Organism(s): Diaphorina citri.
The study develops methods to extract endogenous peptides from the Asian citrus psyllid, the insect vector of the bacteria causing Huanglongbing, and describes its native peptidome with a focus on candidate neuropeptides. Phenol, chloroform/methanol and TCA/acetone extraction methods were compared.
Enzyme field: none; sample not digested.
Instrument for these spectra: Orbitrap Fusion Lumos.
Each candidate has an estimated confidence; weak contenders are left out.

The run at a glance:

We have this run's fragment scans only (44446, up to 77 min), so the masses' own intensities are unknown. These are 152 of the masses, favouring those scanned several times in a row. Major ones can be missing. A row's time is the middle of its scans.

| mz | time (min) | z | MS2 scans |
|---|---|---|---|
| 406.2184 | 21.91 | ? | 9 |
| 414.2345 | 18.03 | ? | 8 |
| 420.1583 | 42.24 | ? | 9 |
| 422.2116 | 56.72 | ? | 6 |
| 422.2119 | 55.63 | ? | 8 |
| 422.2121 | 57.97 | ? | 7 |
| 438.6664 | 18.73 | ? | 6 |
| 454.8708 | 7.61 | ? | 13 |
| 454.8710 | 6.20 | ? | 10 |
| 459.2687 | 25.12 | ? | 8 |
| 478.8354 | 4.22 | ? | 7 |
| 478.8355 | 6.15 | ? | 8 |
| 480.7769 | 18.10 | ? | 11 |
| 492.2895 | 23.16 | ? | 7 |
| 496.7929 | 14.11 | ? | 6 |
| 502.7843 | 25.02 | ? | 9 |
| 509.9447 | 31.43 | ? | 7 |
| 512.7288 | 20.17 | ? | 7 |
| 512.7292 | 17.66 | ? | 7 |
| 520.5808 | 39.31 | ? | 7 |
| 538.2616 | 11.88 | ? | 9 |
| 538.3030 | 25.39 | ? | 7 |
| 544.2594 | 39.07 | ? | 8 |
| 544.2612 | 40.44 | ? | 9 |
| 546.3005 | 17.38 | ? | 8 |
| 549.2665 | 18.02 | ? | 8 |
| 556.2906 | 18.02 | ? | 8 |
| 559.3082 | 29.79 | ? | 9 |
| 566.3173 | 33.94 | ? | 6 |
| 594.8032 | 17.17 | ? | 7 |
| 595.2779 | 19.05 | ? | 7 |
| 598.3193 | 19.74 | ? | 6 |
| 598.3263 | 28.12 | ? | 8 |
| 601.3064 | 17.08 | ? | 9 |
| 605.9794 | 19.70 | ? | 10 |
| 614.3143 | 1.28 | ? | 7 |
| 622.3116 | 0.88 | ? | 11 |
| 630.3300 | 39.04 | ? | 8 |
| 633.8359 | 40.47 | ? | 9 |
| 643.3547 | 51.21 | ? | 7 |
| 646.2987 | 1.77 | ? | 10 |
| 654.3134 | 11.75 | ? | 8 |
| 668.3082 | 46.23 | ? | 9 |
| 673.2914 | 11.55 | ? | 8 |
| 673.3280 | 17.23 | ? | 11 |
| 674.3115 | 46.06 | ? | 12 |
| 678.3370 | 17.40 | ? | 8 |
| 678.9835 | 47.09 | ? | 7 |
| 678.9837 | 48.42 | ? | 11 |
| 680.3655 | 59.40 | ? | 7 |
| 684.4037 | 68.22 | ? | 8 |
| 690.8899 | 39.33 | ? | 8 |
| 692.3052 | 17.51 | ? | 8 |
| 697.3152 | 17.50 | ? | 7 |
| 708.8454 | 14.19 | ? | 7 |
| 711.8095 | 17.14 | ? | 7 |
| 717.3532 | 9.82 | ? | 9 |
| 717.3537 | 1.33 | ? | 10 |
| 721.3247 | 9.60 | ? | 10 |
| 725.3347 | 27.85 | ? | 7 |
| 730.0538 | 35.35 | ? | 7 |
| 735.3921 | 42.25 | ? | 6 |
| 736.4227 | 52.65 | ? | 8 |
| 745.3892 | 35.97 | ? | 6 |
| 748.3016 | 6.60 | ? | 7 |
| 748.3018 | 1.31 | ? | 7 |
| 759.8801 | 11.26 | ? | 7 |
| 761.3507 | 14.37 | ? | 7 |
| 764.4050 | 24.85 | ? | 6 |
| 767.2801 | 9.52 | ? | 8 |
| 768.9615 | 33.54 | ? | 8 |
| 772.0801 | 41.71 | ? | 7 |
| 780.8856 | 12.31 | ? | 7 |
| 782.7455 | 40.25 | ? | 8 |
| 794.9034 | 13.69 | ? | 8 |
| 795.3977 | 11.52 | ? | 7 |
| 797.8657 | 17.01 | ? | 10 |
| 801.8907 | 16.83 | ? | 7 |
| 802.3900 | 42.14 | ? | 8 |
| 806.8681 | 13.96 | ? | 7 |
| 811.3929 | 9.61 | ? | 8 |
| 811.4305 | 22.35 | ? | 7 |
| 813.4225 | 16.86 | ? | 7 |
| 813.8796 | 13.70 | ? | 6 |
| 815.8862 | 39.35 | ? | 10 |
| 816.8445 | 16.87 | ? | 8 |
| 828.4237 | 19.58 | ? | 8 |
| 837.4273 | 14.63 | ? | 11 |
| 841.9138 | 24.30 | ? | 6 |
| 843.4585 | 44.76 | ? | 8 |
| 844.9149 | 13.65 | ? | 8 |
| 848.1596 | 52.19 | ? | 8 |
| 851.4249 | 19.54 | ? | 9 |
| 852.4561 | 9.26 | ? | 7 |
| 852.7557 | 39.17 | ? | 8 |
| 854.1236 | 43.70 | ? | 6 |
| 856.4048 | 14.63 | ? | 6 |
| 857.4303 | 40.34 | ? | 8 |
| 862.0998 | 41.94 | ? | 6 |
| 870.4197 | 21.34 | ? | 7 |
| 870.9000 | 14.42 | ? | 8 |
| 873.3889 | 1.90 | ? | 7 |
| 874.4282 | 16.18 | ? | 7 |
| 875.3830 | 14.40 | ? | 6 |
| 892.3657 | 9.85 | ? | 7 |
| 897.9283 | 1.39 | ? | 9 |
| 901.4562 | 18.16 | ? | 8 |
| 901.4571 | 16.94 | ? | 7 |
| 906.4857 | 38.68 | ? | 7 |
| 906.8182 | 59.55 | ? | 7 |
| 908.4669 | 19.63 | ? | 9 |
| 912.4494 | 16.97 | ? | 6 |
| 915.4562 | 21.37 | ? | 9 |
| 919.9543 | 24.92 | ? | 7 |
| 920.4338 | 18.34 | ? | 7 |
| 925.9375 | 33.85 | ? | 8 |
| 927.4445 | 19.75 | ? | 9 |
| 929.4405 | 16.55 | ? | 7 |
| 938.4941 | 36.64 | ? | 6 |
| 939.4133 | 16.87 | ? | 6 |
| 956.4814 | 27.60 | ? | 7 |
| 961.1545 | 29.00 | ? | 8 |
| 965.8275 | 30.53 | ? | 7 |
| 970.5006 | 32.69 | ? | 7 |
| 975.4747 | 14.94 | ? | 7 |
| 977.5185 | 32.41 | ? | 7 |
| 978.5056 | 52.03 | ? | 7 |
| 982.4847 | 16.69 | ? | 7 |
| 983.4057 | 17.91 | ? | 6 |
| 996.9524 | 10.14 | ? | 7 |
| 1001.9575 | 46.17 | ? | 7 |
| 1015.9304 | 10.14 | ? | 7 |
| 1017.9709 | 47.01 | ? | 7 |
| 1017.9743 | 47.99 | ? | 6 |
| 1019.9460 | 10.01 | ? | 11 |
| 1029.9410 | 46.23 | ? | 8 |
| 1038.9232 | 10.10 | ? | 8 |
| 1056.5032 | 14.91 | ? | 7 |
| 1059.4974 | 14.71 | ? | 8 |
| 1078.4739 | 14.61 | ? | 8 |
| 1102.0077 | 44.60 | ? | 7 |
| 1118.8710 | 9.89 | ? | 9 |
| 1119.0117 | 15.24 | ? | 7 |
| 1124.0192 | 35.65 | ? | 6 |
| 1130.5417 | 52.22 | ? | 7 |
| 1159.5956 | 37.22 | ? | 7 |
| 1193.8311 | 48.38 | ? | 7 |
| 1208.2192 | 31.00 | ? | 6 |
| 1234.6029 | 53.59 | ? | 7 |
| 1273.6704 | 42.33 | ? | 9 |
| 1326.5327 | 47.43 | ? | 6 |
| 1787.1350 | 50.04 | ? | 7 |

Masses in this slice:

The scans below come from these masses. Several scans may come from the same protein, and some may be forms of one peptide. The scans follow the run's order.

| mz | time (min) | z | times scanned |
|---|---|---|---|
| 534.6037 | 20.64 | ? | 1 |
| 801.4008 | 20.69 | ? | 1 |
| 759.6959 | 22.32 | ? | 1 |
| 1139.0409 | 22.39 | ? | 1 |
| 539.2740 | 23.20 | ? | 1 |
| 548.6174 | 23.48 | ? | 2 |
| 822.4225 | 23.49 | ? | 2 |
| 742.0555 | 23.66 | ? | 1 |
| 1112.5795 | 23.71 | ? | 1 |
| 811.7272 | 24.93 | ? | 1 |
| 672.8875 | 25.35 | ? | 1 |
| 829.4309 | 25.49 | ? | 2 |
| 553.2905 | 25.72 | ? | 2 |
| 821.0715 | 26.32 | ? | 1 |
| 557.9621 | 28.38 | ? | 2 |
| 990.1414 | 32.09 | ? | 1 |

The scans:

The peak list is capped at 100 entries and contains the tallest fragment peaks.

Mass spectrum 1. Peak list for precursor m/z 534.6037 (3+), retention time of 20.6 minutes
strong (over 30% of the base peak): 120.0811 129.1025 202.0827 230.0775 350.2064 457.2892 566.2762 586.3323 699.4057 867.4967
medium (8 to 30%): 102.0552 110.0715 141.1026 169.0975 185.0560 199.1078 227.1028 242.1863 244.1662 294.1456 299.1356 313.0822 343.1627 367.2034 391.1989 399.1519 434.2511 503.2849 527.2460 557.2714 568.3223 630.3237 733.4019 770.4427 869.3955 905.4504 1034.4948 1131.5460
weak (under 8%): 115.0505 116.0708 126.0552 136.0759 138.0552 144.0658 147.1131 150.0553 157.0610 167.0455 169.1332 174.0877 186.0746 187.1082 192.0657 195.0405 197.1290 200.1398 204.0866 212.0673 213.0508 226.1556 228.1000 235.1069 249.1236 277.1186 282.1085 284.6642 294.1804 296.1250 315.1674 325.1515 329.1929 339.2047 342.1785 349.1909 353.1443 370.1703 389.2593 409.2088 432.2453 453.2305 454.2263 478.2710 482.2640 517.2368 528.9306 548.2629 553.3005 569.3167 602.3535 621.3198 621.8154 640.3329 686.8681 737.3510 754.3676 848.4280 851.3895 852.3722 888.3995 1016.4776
Peptide matches:
1) DNLKPEGDFEGRPK [99%]
From: Titin homolog (LOC103514197, A0A3Q0J3N5)
Fragment matches: 147.1131 = y_1, 244.1662 = y_2, 457.2892 = y_4, 586.3323 = y_5, 733.4019 = y_6, 367.2034 = y_6^2, 848.4280 = y_7, 905.4504 = y_8, 453.2305 = y_8^2, 1034.4948 = y_9, 1131.5460 = y_10, 566.2762 = y_10^2, 630.3237 = y_11^2, 686.8681 = y_12^2, 230.0775 = b_2, 343.1627 = b_3, 754.3676 = b_7, 869.3955 = b_8, 1016.4776 = b_9, 129.1025 = y_1-H2O, 226.1556 = y_2-H2O, 568.3223 = y_5-H2O, 284.6642 = y_5-H2O^2, 557.2714 = y_10-H2O^2, 621.3198 = y_11-H2O^2, 621.8154 = y_11-NH3^2, 212.0673 = b_2-H2O, 213.0508 = b_2-NH3, 325.1515 = b_3-H2O, 454.2263 = b_4-NH3, 737.3510 = b_7-NH3, 851.3895 = b_8-H2O, 852.3722 = b_8-NH3, 202.0827 = a_2, 315.1674 = a_3, 528.9306 = parent-NH3^3, 199.1078 = internal-PE-CO, 227.1028 = internal-PE, 242.1863 = internal-LK, 249.1236 = internal-FE-CO, 277.1186 = internal-FE, 399.1519 = internal-PEGD, 102.0552 = imm E, 120.0811 = imm F

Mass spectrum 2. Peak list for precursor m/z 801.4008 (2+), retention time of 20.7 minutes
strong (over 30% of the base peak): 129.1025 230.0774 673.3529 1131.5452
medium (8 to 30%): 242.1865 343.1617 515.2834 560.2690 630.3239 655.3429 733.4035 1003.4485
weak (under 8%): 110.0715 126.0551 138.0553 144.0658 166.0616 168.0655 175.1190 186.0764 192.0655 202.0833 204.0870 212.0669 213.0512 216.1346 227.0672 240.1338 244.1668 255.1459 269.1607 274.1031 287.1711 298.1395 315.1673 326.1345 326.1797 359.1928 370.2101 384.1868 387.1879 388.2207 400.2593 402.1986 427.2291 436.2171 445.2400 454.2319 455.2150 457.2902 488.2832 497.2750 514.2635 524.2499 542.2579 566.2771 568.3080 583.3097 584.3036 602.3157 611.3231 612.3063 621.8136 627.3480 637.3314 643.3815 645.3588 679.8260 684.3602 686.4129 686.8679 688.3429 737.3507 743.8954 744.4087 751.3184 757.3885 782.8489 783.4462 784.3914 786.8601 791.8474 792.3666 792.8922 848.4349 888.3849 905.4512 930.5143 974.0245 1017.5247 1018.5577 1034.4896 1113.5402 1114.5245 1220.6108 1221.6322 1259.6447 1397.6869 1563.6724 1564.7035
The same neutral mass as scan 1, at another charge and at about the same time. Recurring here: scan 1's y_6, y_7, y_8, y_9, y_10, y_10^2, y_11^2 and y_12^2.
Peptide matches:
1) DNLKPEGDFEGRPK [99%]
From: Titin homolog (LOC103514197, A0A3Q0J3N5)
Fragment matches: 244.1668 = y_2, 457.2902 = y_4, 733.4035 = y_6, 848.4349 = y_7, 905.4512 = y_8, 1034.4896 = y_9, 1131.5452 = y_10, 566.2771 = y_10^2, 1259.6447 = y_11, 630.3239 = y_11^2, 686.8679 = y_12^2, 743.8954 = y_13^2, 230.0774 = b_2, 343.1617 = b_3, 568.3080 = b_5, 679.8260 = b_12^2, 129.1025 = y_1-H2O, 1113.5402 = y_10-H2O, 1114.5245 = y_10-NH3, 621.8136 = y_11-NH3^2, 212.0669 = b_2-H2O, 213.0512 = b_2-NH3, 326.1345 = b_3-NH3, 454.2319 = b_4-NH3, 737.3507 = b_7-NH3, 202.0833 = a_2, 315.1673 = a_3, 792.8922 = parent-NH3^2, 242.1865 = internal-LK

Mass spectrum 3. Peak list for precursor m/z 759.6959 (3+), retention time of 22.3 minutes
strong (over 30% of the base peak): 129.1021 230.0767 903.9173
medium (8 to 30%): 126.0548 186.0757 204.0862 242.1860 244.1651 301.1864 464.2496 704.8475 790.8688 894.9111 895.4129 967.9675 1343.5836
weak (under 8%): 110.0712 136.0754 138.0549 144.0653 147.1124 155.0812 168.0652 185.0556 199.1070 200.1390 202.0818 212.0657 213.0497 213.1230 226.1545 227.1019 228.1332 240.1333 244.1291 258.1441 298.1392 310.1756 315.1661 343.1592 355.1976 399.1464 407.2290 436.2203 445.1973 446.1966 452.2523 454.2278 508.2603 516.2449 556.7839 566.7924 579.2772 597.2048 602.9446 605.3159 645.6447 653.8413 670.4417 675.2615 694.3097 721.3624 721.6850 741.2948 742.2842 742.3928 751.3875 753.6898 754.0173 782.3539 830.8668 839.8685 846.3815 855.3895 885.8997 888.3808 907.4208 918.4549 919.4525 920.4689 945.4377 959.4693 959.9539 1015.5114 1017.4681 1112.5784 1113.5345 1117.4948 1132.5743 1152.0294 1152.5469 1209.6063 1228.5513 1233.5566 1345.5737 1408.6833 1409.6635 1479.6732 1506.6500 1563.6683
Compared with scan 1, this peptide measures about 675.28 Da heavier. The peaks in common include scan 1's b_2, b_3, y_1 and y_2. Shifted by that mass, divided by the ion's charge: that scan's y_4 to 1132.5743 (y_10 here), y_6 to 1408.6833 (y_12 here), y_6^2 to 704.8475 (y_12^2 here), y_8^2 to 790.8688 (y_14^2 here), y_10^2 to 903.9173 (y_16^2 here).
Peptide matches:
1) DNLKPEGDFEGRPKDDYGPK [99%]
From: Titin homolog (LOC103514197, A0A3Q0J3N5)
Fragment matches: 147.1124 = y_1, 244.1651 = y_2, 301.1864 = y_3, 464.2496 = y_4, 579.2772 = y_5, 694.3097 = y_6, 919.4525 = y_8, 1132.5743 = y_10, 566.7924 = y_10^2, 1408.6833 = y_12, 704.8475 = y_12^2, 790.8688 = y_14^2, 855.3895 = y_15^2, 903.9173 = y_16^2, 967.9675 = y_17^2, 645.6447 = y_17^3, 230.0767 = b_2, 343.1592 = b_3, 907.4208 = b_16^2, 1017.4681 = b_18^2, 129.1021 = y_1-H2O, 226.1545 = y_2-H2O, 782.3539 = y_14-NH3^2, 846.3815 = y_15-H2O^2, 894.9111 = y_16-H2O^2, 212.0657 = b_2-H2O, 213.0497 = b_2-NH3, 454.2278 = b_4-NH3, 202.0818 = a_2, 315.1661 = a_3, 753.6898 = parent-H2O^3, 754.0173 = parent-NH3^3, 155.0812 = internal-GP, 199.1070 = internal-PE-CO, 200.1390 = internal-NL-CO, 227.1019 = internal-PE, 228.1332 = internal-NL, 242.1860 = internal-LK, 244.1291 = internal-KD, 355.1976 = internal-KPE, 675.2615 = internal-PEGDFE, 136.0754 = imm Y, 895.4129 = y_16-H2O^2 isotope

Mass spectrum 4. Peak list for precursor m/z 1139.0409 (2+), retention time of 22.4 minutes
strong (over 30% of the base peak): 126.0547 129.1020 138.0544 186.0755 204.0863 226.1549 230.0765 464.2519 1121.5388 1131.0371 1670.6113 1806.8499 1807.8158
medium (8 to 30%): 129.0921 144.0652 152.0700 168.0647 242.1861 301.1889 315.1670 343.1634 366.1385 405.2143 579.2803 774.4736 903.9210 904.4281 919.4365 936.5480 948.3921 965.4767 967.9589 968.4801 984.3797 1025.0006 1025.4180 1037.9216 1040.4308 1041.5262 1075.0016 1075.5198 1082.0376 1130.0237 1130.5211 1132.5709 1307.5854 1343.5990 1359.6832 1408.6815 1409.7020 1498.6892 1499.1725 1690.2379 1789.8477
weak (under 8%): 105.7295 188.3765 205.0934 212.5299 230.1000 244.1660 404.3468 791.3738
The same neutral mass as scan 3, at another charge and at about the same time. Shared peaks include scan 3's y_3, y_4, y_5, y_8, y_10, y_12, y_16^2 and y_17^2.
Peptide matches:
1) DNLKPEGDFEGRPKDDYGPK [99%]
From: Titin homolog (LOC103514197, A0A3Q0J3N5)
Fragment matches: 244.1660 = y_2, 301.1889 = y_3, 464.2519 = y_4, 579.2803 = y_5, 919.4365 = y_8, 1132.5709 = y_10, 1408.6815 = y_12, 1806.8499 = y_16, 903.9210 = y_16^2, 967.9589 = y_17^2, 230.0765 = b_2, 343.1634 = b_3, 129.1020 = y_1-H2O, 226.1549 = y_2-H2O, 315.1670 = a_3, 1130.0237 = parent-H2O^2, 1130.5211 = parent-NH3^2, 904.4281 = y_16^2 isotope

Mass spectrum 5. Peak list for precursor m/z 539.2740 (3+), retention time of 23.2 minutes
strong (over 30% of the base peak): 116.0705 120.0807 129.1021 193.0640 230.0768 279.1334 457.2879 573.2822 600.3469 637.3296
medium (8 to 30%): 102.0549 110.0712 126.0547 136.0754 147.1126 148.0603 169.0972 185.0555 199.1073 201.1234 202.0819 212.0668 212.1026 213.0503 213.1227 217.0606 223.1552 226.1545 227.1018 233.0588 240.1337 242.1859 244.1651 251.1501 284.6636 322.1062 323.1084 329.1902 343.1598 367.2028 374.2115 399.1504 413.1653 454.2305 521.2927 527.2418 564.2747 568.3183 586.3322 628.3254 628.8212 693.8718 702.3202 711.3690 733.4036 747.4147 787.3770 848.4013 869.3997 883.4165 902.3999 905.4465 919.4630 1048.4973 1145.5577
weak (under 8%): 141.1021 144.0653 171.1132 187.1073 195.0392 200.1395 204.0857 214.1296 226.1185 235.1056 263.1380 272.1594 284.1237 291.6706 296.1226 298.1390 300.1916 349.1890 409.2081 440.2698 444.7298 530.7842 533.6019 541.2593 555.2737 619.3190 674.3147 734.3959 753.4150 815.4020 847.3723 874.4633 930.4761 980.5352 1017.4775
Peptide matches:
1) DNLKPEGEFEGRPK [99%]
From: Titin homolog (LOC103514197, A0A3Q0J3N5)
Fragment matches: 147.1126 = y_1, 244.1651 = y_2, 457.2879 = y_4, 586.3322 = y_5, 733.4036 = y_6, 367.2028 = y_6^2, 919.4630 = y_8, 1048.4973 = y_9, 1145.5577 = y_10, 573.2822 = y_10^2, 637.3296 = y_11^2, 693.8718 = y_12^2, 230.0768 = b_2, 343.1598 = b_3, 883.4165 = b_8, 129.1021 = y_1-H2O, 226.1545 = y_2-H2O, 564.2747 = y_10-H2O^2, 628.3254 = y_11-H2O^2, 628.8212 = y_11-NH3^2, 212.0668 = b_2-H2O, 213.0503 = b_2-NH3, 454.2305 = b_4-NH3, 202.0819 = a_2, 533.6019 = parent-NH3^3, 199.1073 = internal-PE-CO, 214.1296 = internal-GR, 227.1018 = internal-PE, 242.1859 = internal-LK, 284.1237 = internal-PEG, 413.1653 = internal-PEGE, 102.0549 = imm E, 120.0807 = imm F

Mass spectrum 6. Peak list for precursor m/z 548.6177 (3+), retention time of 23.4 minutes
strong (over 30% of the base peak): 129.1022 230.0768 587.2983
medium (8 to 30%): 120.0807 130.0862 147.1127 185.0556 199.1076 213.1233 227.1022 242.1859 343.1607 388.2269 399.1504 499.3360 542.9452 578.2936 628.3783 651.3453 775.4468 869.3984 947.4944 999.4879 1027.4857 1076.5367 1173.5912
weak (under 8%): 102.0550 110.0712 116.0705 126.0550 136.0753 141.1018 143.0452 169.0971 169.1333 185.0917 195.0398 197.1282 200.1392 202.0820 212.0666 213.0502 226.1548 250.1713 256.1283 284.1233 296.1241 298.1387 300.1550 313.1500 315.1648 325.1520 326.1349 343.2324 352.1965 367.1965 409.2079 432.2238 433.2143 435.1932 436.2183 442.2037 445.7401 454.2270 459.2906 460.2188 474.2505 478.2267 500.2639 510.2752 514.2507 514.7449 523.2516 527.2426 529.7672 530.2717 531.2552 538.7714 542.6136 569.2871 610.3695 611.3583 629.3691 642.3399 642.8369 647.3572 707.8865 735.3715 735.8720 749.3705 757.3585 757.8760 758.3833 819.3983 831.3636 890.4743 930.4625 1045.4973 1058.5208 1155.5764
Peptide matches:
1) DNLKPEGDFERPVK [99%]
From: Titin homolog (LOC103514197, A0A3Q0J3N5)
Fragment matches: 147.1127 = y_1, 343.2324 = y_3, 499.3360 = y_4, 250.1713 = y_4^2, 628.3783 = y_5, 775.4468 = y_6, 388.2269 = y_6^2, 890.4743 = y_7, 445.7401 = y_7^2, 947.4944 = y_8, 474.2505 = y_8^2, 1076.5367 = y_9, 538.7714 = y_9^2, 1173.5912 = y_10, 587.2983 = y_10^2, 651.3453 = y_11^2, 707.8865 = y_12^2, 510.2752 = y_13^3, 230.0768 = b_2, 343.1607 = b_3, 869.3984 = b_8, 749.3705 = b_13^2, 129.1022 = y_1-H2O, 130.0862 = y_1-NH3, 610.3695 = y_5-H2O, 930.4625 = y_8-NH3, 1058.5208 = y_9-H2O, 529.7672 = y_9-H2O^2, 1155.5764 = y_10-H2O, 578.2936 = y_10-H2O^2, 642.3399 = y_11-H2O^2, 642.8369 = y_11-NH3^2, 212.0666 = b_2-H2O, 213.0502 = b_2-NH3, 325.1520 = b_3-H2O, 326.1349 = b_3-NH3, 454.2270 = b_4-NH3, 202.0820 = a_2, 315.1648 = a_3, 542.6136 = parent-H2O^3, 542.9452 = parent-NH3^3, 169.1333 = internal-PV-CO, 197.1282 = internal-PV, 199.1076 = internal-PE-CO, 226.1548 = internal-KP, 227.1022 = internal-PE, 242.1859 = internal-LK, 284.1233 = internal-PEG, 399.1504 = internal-PEGD, 530.2717 = internal-FERP, 102.0550 = imm E, 120.0807 = imm F

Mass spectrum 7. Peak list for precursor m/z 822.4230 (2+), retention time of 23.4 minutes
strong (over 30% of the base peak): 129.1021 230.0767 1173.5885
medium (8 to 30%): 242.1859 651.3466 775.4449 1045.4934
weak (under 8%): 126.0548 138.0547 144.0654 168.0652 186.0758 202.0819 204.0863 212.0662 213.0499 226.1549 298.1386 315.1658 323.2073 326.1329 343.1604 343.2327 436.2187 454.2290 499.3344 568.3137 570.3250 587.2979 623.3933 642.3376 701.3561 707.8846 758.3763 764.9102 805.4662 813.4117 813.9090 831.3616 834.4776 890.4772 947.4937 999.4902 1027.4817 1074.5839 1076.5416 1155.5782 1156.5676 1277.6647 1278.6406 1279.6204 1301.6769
Same neutral mass as scan 6, in a different charge state and at about the same time. The peaks in common include that scan's y_6, y_7, y_8, y_9, y_10, y_10^2, y_11^2 and y_12^2.
Peptide matches:
1) DNLKPEGDFERPVK [99%]
From: Titin homolog (LOC103514197, A0A3Q0J3N5)
Fragment matches: 343.2327 = y_3, 499.3344 = y_4, 775.4449 = y_6, 890.4772 = y_7, 947.4937 = y_8, 1076.5416 = y_9, 1173.5885 = y_10, 587.2979 = y_10^2, 1301.6769 = y_11, 651.3466 = y_11^2, 707.8846 = y_12^2, 764.9102 = y_13^2, 230.0767 = b_2, 343.1604 = b_3, 568.3137 = b_5, 129.1021 = y_1-H2O, 1155.5782 = y_10-H2O, 1156.5676 = y_10-NH3, 642.3376 = y_11-H2O^2, 212.0662 = b_2-H2O, 213.0499 = b_2-NH3, 326.1329 = b_3-NH3, 454.2290 = b_4-NH3, 202.0819 = a_2, 315.1658 = a_3, 813.4117 = parent-H2O^2, 813.9090 = parent-NH3^2, 226.1549 = internal-KP, 242.1859 = internal-LK

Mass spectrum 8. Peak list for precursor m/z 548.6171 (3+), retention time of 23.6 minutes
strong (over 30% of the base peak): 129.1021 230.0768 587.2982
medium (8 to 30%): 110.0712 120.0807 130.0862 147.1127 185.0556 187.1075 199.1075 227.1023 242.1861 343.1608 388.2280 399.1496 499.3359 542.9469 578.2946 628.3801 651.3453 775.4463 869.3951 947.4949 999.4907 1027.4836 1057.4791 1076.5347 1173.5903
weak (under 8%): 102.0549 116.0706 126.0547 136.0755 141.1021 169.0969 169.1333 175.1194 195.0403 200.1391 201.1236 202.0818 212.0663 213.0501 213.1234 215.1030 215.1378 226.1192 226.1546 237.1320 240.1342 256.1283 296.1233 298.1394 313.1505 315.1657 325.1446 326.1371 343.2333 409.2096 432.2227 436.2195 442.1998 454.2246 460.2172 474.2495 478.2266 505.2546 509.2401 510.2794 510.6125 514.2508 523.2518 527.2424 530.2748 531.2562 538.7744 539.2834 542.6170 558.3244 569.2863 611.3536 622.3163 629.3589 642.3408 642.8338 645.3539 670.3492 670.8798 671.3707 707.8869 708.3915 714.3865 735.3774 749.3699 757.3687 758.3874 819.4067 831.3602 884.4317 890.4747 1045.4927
Same precursor as scan 6 and at about the same time. Recurring here: scan 6's y_8, y_8^2, y_9, y_9^2, y_10, y_10^2, y_11^2 and y_12^2.
Peptide matches:
1) DNLKPEGDFERPVK [99%]
From: Titin homolog (LOC103514197, A0A3Q0J3N5)
Fragment matches: 147.1127 = y_1, 343.2333 = y_3, 499.3359 = y_4, 628.3801 = y_5, 775.4463 = y_6, 388.2280 = y_6^2, 890.4747 = y_7, 947.4949 = y_8, 474.2495 = y_8^2, 1076.5347 = y_9, 538.7744 = y_9^2, 1173.5903 = y_10, 587.2982 = y_10^2, 651.3453 = y_11^2, 707.8869 = y_12^2, 230.0768 = b_2, 343.1608 = b_3, 869.3951 = b_8, 749.3699 = b_13^2, 129.1021 = y_1-H2O, 130.0862 = y_1-NH3, 611.3536 = y_5-NH3, 578.2946 = y_10-H2O^2, 642.3408 = y_11-H2O^2, 642.8338 = y_11-NH3^2, 212.0663 = b_2-H2O, 213.0501 = b_2-NH3, 326.1371 = b_3-NH3, 454.2246 = b_4-NH3, 202.0818 = a_2, 315.1657 = a_3, 542.6170 = parent-H2O^3, 542.9469 = parent-NH3^3, 199.1075 = internal-PE-CO, 226.1546 = internal-KP, 227.1023 = internal-PE, 242.1861 = internal-LK, 399.1496 = internal-PEGD, 530.2748 = internal-FERP, 102.0549 = imm E, 120.0807 = imm F, 708.3915 = y_12^2 isotope

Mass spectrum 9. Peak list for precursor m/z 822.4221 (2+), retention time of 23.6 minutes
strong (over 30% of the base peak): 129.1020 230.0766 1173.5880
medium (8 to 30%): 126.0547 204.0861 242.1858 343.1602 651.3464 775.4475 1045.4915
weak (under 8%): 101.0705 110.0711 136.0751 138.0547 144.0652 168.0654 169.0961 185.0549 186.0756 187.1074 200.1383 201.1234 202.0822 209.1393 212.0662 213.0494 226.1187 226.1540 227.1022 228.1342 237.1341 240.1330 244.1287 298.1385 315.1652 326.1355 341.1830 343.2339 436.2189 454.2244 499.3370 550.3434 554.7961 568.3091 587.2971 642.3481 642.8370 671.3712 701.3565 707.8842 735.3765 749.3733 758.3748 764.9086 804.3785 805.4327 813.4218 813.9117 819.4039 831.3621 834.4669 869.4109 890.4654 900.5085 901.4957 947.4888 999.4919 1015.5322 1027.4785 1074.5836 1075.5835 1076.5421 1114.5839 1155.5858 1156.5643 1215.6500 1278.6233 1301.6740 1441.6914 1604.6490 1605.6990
The same neutral mass as scan 8, in a different charge state and at about the same time. Recurring here: that scan's y_6, y_7, y_8, y_9, y_10, y_10^2, y_11^2 and y_12^2.
Peptide matches:
1) DNLKPEGDFERPVK [99%]
From: Titin homolog (LOC103514197, A0A3Q0J3N5)
Fragment matches: 343.2339 = y_3, 499.3370 = y_4, 775.4475 = y_6, 890.4654 = y_7, 947.4888 = y_8, 1076.5421 = y_9, 1173.5880 = y_10, 587.2971 = y_10^2, 1301.6740 = y_11, 651.3464 = y_11^2, 707.8842 = y_12^2, 764.9086 = y_13^2, 230.0766 = b_2, 343.1602 = b_3, 568.3091 = b_5, 869.4109 = b_8, 749.3733 = b_13^2, 129.1020 = y_1-H2O, 1155.5858 = y_10-H2O, 1156.5643 = y_10-NH3, 642.3481 = y_11-H2O^2, 642.8370 = y_11-NH3^2, 212.0662 = b_2-H2O, 213.0494 = b_2-NH3, 326.1355 = b_3-NH3, 454.2244 = b_4-NH3, 202.0822 = a_2, 315.1652 = a_3, 813.4218 = parent-H2O^2, 813.9117 = parent-NH3^2, 200.1383 = internal-NL-CO, 226.1540 = internal-KP, 227.1022 = internal-PE, 228.1342 = internal-NL, 242.1858 = internal-LK

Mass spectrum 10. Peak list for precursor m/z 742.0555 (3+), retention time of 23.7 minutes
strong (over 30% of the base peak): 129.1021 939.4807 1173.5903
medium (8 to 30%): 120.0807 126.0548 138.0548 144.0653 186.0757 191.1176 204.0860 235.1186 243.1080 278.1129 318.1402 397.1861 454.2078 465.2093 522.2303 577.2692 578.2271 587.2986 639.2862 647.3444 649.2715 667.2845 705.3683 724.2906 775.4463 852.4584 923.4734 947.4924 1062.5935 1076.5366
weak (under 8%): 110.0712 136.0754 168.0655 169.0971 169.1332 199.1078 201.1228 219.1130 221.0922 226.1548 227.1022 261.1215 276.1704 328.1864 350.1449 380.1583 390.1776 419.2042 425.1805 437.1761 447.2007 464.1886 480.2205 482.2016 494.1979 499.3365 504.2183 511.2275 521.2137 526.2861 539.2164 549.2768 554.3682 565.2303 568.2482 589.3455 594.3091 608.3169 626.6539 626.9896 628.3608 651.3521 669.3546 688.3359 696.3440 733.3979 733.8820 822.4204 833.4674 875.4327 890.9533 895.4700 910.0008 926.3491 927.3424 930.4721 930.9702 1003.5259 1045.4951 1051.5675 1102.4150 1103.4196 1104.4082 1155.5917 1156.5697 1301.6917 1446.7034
Compared with scan 7, this peptide measures about 580.31 Da heavier. Shared peaks include scan 7's y_4, y_6, y_8, y_9, y_10, y_10^2, y_11 and y_11^2. Moved by the same mass: that scan's b_3 to 923.4734 (b_8 here).
Peptide matches:
1) AFKPHDNLKPEGDFERPVK [99%]
From: Titin homolog (LOC103514197, A0A3Q0J3N5)
Fragment matches: 499.3365 = y_4, 775.4463 = y_6, 947.4924 = y_8, 1076.5366 = y_9, 1173.5903 = y_10, 587.2986 = y_10^2, 1301.6917 = y_11, 651.3521 = y_11^2, 822.4204 = y_14^2, 890.9533 = y_15^2, 939.4807 = y_16^2, 626.6539 = y_16^3, 1003.5259 = y_17^2, 669.3546 = y_17^3, 219.1130 = b_2, 696.3440 = b_6, 923.4734 = b_8, 1051.5675 = b_9, 526.2861 = b_9^2, 129.1021 = y_1-H2O, 930.4721 = y_8-NH3, 1156.5697 = y_10-NH3, 930.9702 = y_16-NH3^2, 397.1861 = b_7-NH3^2, 191.1176 = a_2, 350.1449 = internal-PHD, 464.1886 = internal-PHDN, 480.2205 = internal-HDNL, 577.2692 = internal-PHDNL, 705.3683 = internal-PHDNLK, 110.0712 = imm H, 120.0807 = imm F, 626.9896 = y_16^3 isotope

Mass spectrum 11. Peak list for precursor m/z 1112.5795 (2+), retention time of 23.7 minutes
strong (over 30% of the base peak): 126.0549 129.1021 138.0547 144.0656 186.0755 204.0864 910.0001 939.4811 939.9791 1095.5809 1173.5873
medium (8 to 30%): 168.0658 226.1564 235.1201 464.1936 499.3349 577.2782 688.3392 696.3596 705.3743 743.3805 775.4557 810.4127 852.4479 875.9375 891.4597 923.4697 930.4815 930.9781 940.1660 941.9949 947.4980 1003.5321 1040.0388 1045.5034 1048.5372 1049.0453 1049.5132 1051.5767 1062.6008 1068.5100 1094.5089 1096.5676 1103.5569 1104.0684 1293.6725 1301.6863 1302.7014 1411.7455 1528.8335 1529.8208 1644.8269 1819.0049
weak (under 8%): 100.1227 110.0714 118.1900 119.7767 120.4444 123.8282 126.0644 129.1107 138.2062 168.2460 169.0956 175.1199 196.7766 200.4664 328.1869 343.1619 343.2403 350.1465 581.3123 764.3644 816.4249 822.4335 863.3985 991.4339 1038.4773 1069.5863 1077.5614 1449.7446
The same neutral mass as scan 10, at another charge and at about the same time. The peaks in common include that scan's y_4, y_6, y_8, y_10, y_11, y_14^2, y_16^2 and y_17^2.
Peptide matches:
1) AFKPHDNLKPEGDFERPVK [99%]
From: Titin homolog (LOC103514197, A0A3Q0J3N5)
Fragment matches: 343.2403 = y_3, 499.3349 = y_4, 775.4557 = y_6, 947.4980 = y_8, 1173.5873 = y_10, 1301.6863 = y_11, 1528.8335 = y_13, 822.4335 = y_14^2, 939.4811 = y_16^2, 1003.5321 = y_17^2, 581.3123 = b_5, 696.3596 = b_6, 923.4697 = b_8, 1051.5767 = b_9, 863.3985 = b_15^2, 129.1021 = y_1-H2O, 930.4815 = y_8-NH3, 930.9781 = y_16-NH3^2, 1103.5569 = parent-H2O^2, 1104.0684 = parent-NH3^2, 343.1619 = internal-DNL, 350.1465 = internal-PHD, 464.1936 = internal-PHDN, 577.2782 = internal-PHDNL, 705.3743 = internal-PHDNLK, 110.0714 = imm H, 939.9791 = y_16^2 isotope

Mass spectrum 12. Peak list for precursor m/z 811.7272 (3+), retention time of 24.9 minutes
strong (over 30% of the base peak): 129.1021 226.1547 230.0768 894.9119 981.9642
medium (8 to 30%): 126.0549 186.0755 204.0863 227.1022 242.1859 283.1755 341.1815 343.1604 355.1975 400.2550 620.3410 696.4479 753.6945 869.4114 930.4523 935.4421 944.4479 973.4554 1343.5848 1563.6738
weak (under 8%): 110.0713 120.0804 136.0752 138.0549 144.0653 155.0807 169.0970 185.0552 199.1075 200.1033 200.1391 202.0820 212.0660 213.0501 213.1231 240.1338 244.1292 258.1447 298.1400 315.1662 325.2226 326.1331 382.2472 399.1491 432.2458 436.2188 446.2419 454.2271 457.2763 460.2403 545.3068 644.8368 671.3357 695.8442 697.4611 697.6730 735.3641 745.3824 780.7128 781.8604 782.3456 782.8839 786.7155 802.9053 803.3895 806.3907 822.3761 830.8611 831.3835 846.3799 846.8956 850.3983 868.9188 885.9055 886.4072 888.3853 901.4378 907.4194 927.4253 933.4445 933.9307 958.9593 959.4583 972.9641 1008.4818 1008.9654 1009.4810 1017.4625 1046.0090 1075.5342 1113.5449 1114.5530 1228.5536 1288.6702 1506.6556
Compared with scan 4, the neutral mass is about 156.09 Da heavier. Recurring here: scan 4's b_2 and b_3. Moved by the same mass: that scan's y_2 to 400.2550 (y_4 here), y_3 to 457.2763 (y_5 here), y_4 to 620.3410 (y_6 here), y_5 to 735.3641 (y_7 here), y_8 to 1075.5342 (y_10 here).
Peptide matches:
1) DNLKPEGDFEGRPKDDYGPKVG [99%]
From: Titin homolog (LOC103514197, A0A3Q0J3N5)
Fragment matches: 400.2550 = y_4, 457.2763 = y_5, 620.3410 = y_6, 735.3641 = y_7, 850.3983 = y_8, 1075.5342 = y_10, 1288.6702 = y_12, 644.8368 = y_12^2, 782.8839 = y_14^2, 868.9188 = y_16^2, 933.4445 = y_17^2, 981.9642 = y_18^2, 1046.0090 = y_19^2, 697.6730 = y_19^3, 230.0768 = b_2, 343.1604 = b_3, 869.4114 = b_8, 907.4194 = b_16^2, 1017.4625 = b_18^2, 382.2472 = y_4-H2O, 972.9641 = y_18-H2O^2, 973.4554 = y_18-NH3^2, 212.0660 = b_2-H2O, 213.0501 = b_2-NH3, 326.1331 = b_3-NH3, 454.2271 = b_4-NH3, 202.0820 = a_2, 315.1662 = a_3, 283.1755 = internal-GPK, 325.2226 = internal-PKV, 341.1815 = internal-PKD, 355.1975 = internal-KPE, 399.1491 = internal-PEGD, 446.2419 = internal-YGPK, 120.0804 = imm F, 136.0752 = imm Y

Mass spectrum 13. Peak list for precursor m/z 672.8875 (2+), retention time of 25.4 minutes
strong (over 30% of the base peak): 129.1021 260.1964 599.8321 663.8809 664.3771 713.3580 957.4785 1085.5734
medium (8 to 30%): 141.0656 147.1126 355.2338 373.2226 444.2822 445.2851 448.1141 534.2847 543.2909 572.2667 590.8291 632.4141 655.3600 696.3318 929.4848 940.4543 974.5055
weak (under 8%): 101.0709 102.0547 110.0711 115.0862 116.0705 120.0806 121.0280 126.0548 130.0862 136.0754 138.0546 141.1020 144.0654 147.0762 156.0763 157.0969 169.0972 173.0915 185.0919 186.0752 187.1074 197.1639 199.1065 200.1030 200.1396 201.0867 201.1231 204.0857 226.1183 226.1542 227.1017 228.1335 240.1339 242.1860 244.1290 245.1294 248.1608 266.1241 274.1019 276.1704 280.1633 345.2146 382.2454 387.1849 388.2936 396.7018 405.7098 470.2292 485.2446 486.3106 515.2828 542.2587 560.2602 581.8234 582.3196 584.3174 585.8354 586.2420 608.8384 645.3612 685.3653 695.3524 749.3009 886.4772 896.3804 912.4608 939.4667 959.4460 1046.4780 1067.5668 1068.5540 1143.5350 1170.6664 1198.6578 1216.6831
Peptide matches:
1) QAERVEPFKIK [99%]
From: Titin homolog (LOC103514197, A0A3Q0J3N5)
Fragment matches: 147.1126 = y_1, 260.1964 = y_2, 388.2936 = y_3, 632.4141 = y_5, 200.1030 = b_2, 485.2446 = b_4, 584.3174 = b_5, 713.3580 = b_6, 405.7098 = b_7^2, 957.4785 = b_8, 1085.5734 = b_9, 543.2909 = b_9^2, 1198.6578 = b_10, 599.8321 = b_10^2, 129.1021 = y_1-H2O, 130.0862 = y_1-NH3, 242.1860 = y_2-H2O, 695.3524 = b_6-H2O, 696.3318 = b_6-NH3, 396.7018 = b_7-H2O^2, 939.4667 = b_8-H2O, 940.4543 = b_8-NH3, 1067.5668 = b_9-H2O, 1068.5540 = b_9-NH3, 534.2847 = b_9-H2O^2, 590.8291 = b_10-H2O^2, 101.0709 = a_1, 685.3653 = a_6, 929.4848 = a_8, 1170.6664 = a_10, 663.8809 = parent-H2O^2, 664.3771 = parent-NH3^2, 173.0915 = internal-AE-CO, 199.1065 = internal-EP-CO, 201.0867 = internal-AE, 227.1017 = internal-EP, 245.1294 = internal-PF, 276.1704 = internal-FK, 373.2226 = internal-PFK, 486.3106 = internal-PFKI, 102.0547 = imm E, 120.0806 = imm F

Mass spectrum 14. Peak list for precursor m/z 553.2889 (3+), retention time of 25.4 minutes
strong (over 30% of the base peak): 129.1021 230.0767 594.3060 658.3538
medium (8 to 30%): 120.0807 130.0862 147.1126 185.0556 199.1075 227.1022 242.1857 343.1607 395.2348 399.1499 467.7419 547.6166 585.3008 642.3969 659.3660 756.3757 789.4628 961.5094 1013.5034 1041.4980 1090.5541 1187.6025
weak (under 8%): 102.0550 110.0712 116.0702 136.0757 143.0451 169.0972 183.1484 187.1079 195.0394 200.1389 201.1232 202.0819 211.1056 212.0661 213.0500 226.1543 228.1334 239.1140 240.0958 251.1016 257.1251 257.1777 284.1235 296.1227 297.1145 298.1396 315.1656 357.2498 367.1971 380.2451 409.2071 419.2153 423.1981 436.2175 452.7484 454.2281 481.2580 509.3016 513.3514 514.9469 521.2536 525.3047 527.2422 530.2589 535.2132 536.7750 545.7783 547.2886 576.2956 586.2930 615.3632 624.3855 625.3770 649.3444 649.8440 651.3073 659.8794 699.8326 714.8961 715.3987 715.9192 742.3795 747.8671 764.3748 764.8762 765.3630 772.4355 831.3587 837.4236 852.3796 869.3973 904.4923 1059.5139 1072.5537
Peptide matches:
1) DNLKPEGDFERPIK [99%]
From: Titin homolog (LOC103514197, A0A3Q0J3N5)
Fragment matches: 147.1126 = y_1, 357.2498 = y_3, 513.3514 = y_4, 257.1777 = y_4^2, 642.3969 = y_5, 789.4628 = y_6, 395.2348 = y_6^2, 904.4923 = y_7, 452.7484 = y_7^2, 961.5094 = y_8, 481.2580 = y_8^2, 1090.5541 = y_9, 545.7783 = y_9^2, 1187.6025 = y_10, 594.3060 = y_10^2, 658.3538 = y_11^2, 714.8961 = y_12^2, 514.9469 = y_13^3, 230.0767 = b_2, 343.1607 = b_3, 869.3973 = b_8, 651.3073 = b_11^2, 699.8326 = b_12^2, 756.3757 = b_13^2, 129.1021 = y_1-H2O, 130.0862 = y_1-NH3, 242.1857 = y_2-H2O, 624.3855 = y_5-H2O, 772.4355 = y_6-NH3, 1072.5537 = y_9-H2O, 536.7750 = y_9-H2O^2, 585.3008 = y_10-H2O^2, 649.3444 = y_11-H2O^2, 649.8440 = y_11-NH3^2, 212.0661 = b_2-H2O, 213.0500 = b_2-NH3, 454.2281 = b_4-NH3, 852.3796 = b_8-NH3, 747.8671 = b_13-NH3^2, 202.0819 = a_2, 315.1656 = a_3, 547.2886 = parent-H2O^3, 547.6166 = parent-NH3^3, 199.1075 = internal-PE-CO, 200.1389 = internal-NL-CO, 226.1543 = internal-KP, 227.1022 = internal-PE, 228.1334 = internal-NL, 284.1235 = internal-PEG, 399.1499 = internal-PEGD, 102.0550 = imm E, 120.0807 = imm F, 715.3987 = y_12^2 isotope

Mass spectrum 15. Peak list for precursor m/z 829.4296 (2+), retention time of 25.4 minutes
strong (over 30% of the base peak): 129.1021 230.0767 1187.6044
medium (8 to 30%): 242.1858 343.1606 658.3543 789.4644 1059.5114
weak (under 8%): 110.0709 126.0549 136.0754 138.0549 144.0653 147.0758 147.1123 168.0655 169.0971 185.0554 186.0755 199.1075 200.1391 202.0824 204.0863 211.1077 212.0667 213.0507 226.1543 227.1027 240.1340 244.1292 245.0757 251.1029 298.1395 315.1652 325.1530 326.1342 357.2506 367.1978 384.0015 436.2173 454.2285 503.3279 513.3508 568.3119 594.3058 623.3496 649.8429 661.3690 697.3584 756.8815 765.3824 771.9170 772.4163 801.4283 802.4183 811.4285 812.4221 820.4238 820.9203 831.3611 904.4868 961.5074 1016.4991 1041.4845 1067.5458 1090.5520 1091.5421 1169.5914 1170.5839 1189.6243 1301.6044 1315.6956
The same neutral mass as scan 14, in a different charge state and at about the same time. Shared peaks include that scan's y_4, y_6, y_7, y_8, y_9, y_10, y_10^2 and y_11^2.
Peptide matches:
1) DNLKPEGDFERPIK [99%]
From: Titin homolog (LOC103514197, A0A3Q0J3N5)
Fragment matches: 147.1123 = y_1, 357.2506 = y_3, 513.3508 = y_4, 789.4644 = y_6, 904.4868 = y_7, 961.5074 = y_8, 1090.5520 = y_9, 1187.6044 = y_10, 594.3058 = y_10^2, 1315.6956 = y_11, 658.3543 = y_11^2, 771.9170 = y_13^2, 230.0767 = b_2, 343.1606 = b_3, 568.3119 = b_5, 697.3584 = b_6, 1301.6044 = b_11, 129.1021 = y_1-H2O, 242.1858 = y_2-H2O, 1169.5914 = y_10-H2O, 1170.5839 = y_10-NH3, 649.8429 = y_11-NH3^2, 212.0667 = b_2-H2O, 213.0507 = b_2-NH3, 325.1530 = b_3-H2O, 326.1342 = b_3-NH3, 454.2285 = b_4-NH3, 202.0824 = a_2, 315.1652 = a_3, 820.4238 = parent-H2O^2, 820.9203 = parent-NH3^2, 199.1075 = internal-PE-CO, 226.1543 = internal-KP, 227.1027 = internal-PE, 772.4163 = y_13^2 isotope

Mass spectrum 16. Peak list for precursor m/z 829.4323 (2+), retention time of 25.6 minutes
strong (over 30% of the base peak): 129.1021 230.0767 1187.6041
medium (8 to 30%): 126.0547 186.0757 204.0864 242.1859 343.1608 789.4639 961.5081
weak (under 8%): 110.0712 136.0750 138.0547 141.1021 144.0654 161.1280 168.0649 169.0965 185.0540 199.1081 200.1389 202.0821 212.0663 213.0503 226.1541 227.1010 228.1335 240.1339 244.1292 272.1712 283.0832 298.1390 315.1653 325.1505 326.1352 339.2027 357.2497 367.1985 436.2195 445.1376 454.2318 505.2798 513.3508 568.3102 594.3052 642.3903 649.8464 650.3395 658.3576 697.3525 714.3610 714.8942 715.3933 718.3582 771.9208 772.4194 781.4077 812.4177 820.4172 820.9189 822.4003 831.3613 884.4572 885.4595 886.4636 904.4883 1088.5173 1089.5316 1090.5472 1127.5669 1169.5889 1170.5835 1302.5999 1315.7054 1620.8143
Same neutral mass as scan 14, at another charge and at about the same time. The peaks in common include that scan's y_6, y_7, y_8, y_9, y_10, y_10^2, y_11^2 and y_12^2.
Peptide matches:
1) DNLKPEGDFERPIK [99%]
From: Titin homolog (LOC103514197, A0A3Q0J3N5)
Fragment matches: 357.2497 = y_3, 513.3508 = y_4, 642.3903 = y_5, 789.4639 = y_6, 904.4883 = y_7, 961.5081 = y_8, 1090.5472 = y_9, 1187.6041 = y_10, 594.3052 = y_10^2, 1315.7054 = y_11, 658.3576 = y_11^2, 714.8942 = y_12^2, 771.9208 = y_13^2, 230.0767 = b_2, 343.1608 = b_3, 568.3102 = b_5, 697.3525 = b_6, 129.1021 = y_1-H2O, 242.1859 = y_2-H2O, 1169.5889 = y_10-H2O, 1170.5835 = y_10-NH3, 649.8464 = y_11-NH3^2, 212.0663 = b_2-H2O, 213.0503 = b_2-NH3, 325.1505 = b_3-H2O, 326.1352 = b_3-NH3, 454.2318 = b_4-NH3, 202.0821 = a_2, 315.1653 = a_3, 820.4172 = parent-H2O^2, 820.9189 = parent-NH3^2, 199.1081 = internal-PE-CO, 200.1389 = internal-NL-CO, 226.1541 = internal-KP, 227.1010 = internal-PE, 228.1335 = internal-NL, 715.3933 = y_12^2 isotope, 772.4194 = y_13^2 isotope

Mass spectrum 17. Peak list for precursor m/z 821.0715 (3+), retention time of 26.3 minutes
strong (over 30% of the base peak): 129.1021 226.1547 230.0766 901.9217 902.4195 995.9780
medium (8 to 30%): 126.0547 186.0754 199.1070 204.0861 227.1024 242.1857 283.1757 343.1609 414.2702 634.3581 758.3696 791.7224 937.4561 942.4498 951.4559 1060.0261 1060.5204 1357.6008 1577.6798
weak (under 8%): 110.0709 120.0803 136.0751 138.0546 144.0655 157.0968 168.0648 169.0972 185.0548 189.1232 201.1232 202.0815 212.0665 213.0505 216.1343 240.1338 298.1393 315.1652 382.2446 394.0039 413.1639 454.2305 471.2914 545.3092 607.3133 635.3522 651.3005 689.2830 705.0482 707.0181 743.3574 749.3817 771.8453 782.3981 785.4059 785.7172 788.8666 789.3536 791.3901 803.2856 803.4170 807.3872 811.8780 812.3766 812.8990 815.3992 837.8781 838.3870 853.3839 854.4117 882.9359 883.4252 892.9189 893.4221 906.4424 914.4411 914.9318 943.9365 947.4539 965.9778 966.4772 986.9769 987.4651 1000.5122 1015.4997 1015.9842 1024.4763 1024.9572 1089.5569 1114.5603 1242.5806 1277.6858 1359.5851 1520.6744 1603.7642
Against scan 5, the neutral mass is about 845.39 Da heavier. The peaks in common include scan 5's b_2, b_3 and b_8. Moved by the same mass, divided by the ion's charge: that scan's y_2 to 1089.5569 (y_10 here), y_11^2 to 1060.0261 (y_19^2 here).
Peptide matches:
1) DNLKPEGEFEGRPKDDYGPKIG [99%]
From: Titin homolog (LOC103514197, A0A3Q0J3N5)
Fragment matches: 189.1232 = y_2, 414.2702 = y_4, 471.2914 = y_5, 634.3581 = y_6, 749.3817 = y_7, 1089.5569 = y_10, 854.4117 = y_15^2, 882.9359 = y_16^2, 947.4539 = y_17^2, 1060.0261 = y_19^2, 707.0181 = y_19^3, 230.0766 = b_2, 343.1609 = b_3, 883.4252 = b_8, 914.4411 = b_16^2, 1024.4763 = b_18^2, 986.9769 = y_18-H2O^2, 212.0665 = b_2-H2O, 213.0505 = b_2-NH3, 454.2305 = b_4-NH3, 202.0815 = a_2, 315.1652 = a_3, 815.3992 = parent-NH3^3, 283.1757 = internal-GPK, 413.1639 = internal-PEGE, 120.0803 = imm F, 136.0751 = imm Y, 1060.5204 = y_19^2 isotope

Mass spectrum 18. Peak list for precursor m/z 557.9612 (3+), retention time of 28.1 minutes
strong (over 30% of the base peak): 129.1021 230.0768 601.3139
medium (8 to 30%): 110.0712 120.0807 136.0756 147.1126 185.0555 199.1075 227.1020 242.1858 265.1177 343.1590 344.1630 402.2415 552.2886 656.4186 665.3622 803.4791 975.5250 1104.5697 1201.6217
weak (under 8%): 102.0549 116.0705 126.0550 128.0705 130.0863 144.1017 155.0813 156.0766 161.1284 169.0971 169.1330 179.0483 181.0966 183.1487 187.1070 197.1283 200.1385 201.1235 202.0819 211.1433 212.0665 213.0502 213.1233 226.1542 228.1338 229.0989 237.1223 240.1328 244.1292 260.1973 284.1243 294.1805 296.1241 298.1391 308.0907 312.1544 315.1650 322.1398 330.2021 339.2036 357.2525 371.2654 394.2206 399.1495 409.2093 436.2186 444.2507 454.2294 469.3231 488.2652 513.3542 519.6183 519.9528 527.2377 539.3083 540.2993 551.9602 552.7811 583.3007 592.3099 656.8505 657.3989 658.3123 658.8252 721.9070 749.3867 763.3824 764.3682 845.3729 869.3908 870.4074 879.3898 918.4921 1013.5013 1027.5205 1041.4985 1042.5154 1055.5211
Peptide matches:
1) DNLKPEGEFERPIK [99%]
From: Titin homolog (LOC103514197, A0A3Q0J3N5)
Fragment matches: 147.1126 = y_1, 260.1973 = y_2, 357.2525 = y_3, 513.3542 = y_4, 918.4921 = y_7, 975.5250 = y_8, 488.2652 = y_8^2, 1104.5697 = y_9, 552.7811 = y_9^2, 1201.6217 = y_10, 601.3139 = y_10^2, 665.3622 = y_11^2, 721.9070 = y_12^2, 519.6183 = y_13^3, 230.0768 = b_2, 343.1590 = b_3, 658.3123 = b_11^2, 763.3824 = b_13^2, 129.1021 = y_1-H2O, 130.0863 = y_1-NH3, 242.1858 = y_2-H2O, 592.3099 = y_10-H2O^2, 656.8505 = y_11-NH3^2, 212.0665 = b_2-H2O, 213.0502 = b_2-NH3, 454.2294 = b_4-NH3, 202.0819 = a_2, 315.1650 = a_3, 551.9602 = parent-H2O^3, 552.2886 = parent-NH3^3, 183.1487 = internal-PI-CO, 199.1075 = internal-PE-CO, 200.1385 = internal-NL-CO, 211.1433 = internal-PI, 226.1542 = internal-KP, 227.1020 = internal-PE, 228.1338 = internal-NL, 284.1243 = internal-PEG, 102.0549 = imm E, 120.0807 = imm F, 519.9528 = y_13^3 isotope

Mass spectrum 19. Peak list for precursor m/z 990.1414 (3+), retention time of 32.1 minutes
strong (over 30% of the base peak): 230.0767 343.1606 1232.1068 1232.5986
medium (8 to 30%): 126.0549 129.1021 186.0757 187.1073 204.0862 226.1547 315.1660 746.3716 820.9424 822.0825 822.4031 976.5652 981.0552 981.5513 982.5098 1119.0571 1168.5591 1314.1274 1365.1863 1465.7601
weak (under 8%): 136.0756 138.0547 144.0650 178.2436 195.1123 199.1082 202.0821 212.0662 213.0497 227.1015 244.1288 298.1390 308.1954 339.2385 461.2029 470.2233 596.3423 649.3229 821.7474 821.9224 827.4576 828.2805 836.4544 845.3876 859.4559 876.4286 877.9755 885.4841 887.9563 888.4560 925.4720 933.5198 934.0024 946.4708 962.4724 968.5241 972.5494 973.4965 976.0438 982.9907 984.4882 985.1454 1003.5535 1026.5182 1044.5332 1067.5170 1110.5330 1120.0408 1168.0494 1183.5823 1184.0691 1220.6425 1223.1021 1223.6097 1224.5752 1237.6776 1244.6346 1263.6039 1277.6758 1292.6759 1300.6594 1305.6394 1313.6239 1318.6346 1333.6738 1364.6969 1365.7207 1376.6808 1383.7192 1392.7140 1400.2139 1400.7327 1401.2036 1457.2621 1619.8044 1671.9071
Peptide matches:
1) DNLYPEGEFERPEYPEFQKAERPK [90%]
From: Titin homolog (LOC103514197, A0A3Q0J3N5)
Fragment matches: 1003.5535 = y_8, 1392.7140 = y_11, 887.9563 = y_14^2, 1119.0571 = y_18^2, 1183.5823 = y_19^2, 1232.1068 = y_20^2, 1313.6239 = y_21^2, 230.0767 = b_2, 343.1606 = b_3, 129.1021 = y_1-H2O, 226.1547 = y_2-H2O, 1110.5330 = y_18-NH3^2, 1223.1021 = y_20-H2O^2, 1223.6097 = y_20-NH3^2, 212.0662 = b_2-H2O, 213.0497 = b_2-NH3, 202.0821 = a_2, 315.1660 = a_3, 136.0756 = imm Y, 888.4560 = y_14^2 isotope, 1232.5986 = y_20^2 isotope, 1314.1274 = y_21^2 isotope

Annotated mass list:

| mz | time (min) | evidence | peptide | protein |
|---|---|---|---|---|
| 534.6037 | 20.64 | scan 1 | DNLKPEGDFEGRPK | Titin homolog (A0A3Q0J3N5) |
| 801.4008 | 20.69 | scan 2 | DNLKPEGDFEGRPK | Titin homolog (A0A3Q0J3N5) |
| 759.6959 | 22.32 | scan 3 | DNLKPEGDFEGRPKDDYGPK | Titin homolog (A0A3Q0J3N5) |
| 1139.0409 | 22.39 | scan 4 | DNLKPEGDFEGRPKDDYGPK | Titin homolog (A0A3Q0J3N5) |
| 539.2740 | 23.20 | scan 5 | DNLKPEGEFEGRPK | Titin homolog (A0A3Q0J3N5) |
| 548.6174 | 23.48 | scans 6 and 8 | DNLKPEGDFERPVK | Titin homolog (A0A3Q0J3N5) |
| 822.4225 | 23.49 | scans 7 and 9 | DNLKPEGDFERPVK | Titin homolog (A0A3Q0J3N5) |
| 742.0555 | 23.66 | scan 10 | AFKPHDNLKPEGDFERPVK | Titin homolog (A0A3Q0J3N5) |
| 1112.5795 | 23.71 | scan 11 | AFKPHDNLKPEGDFERPVK | Titin homolog (A0A3Q0J3N5) |
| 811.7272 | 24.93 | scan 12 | DNLKPEGDFEGRPKDDYGPKVG | Titin homolog (A0A3Q0J3N5) |
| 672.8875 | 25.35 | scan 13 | QAERVEPFKIK | Titin homolog (A0A3Q0J3N5) |
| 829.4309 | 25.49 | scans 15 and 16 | DNLKPEGDFERPIK | Titin homolog (A0A3Q0J3N5) |
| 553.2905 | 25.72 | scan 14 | DNLKPEGDFERPIK | Titin homolog (A0A3Q0J3N5) |
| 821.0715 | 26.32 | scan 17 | DNLKPEGEFEGRPKDDYGPKIG | Titin homolog (A0A3Q0J3N5) |
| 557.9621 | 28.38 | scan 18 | DNLKPEGEFERPIK | Titin homolog (A0A3Q0J3N5) |
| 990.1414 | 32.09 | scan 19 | DNLYPEGEFERPEYPEFQKAERPK | Titin homolog (A0A3Q0J3N5) |

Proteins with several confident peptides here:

- Scans 1, 2, 3, 4, 5, 6, 7, 8, 9, 10, 11, 12, 13, 14, 15, 16, 17, 18 and 19: 11 peptides of Titin homolog (LOC103514197, A0A3Q0J3N5). These scans cover residues 209-222, 269-311, 327-348, 416-437, 886-896 and 957-970 of its 4184 residues.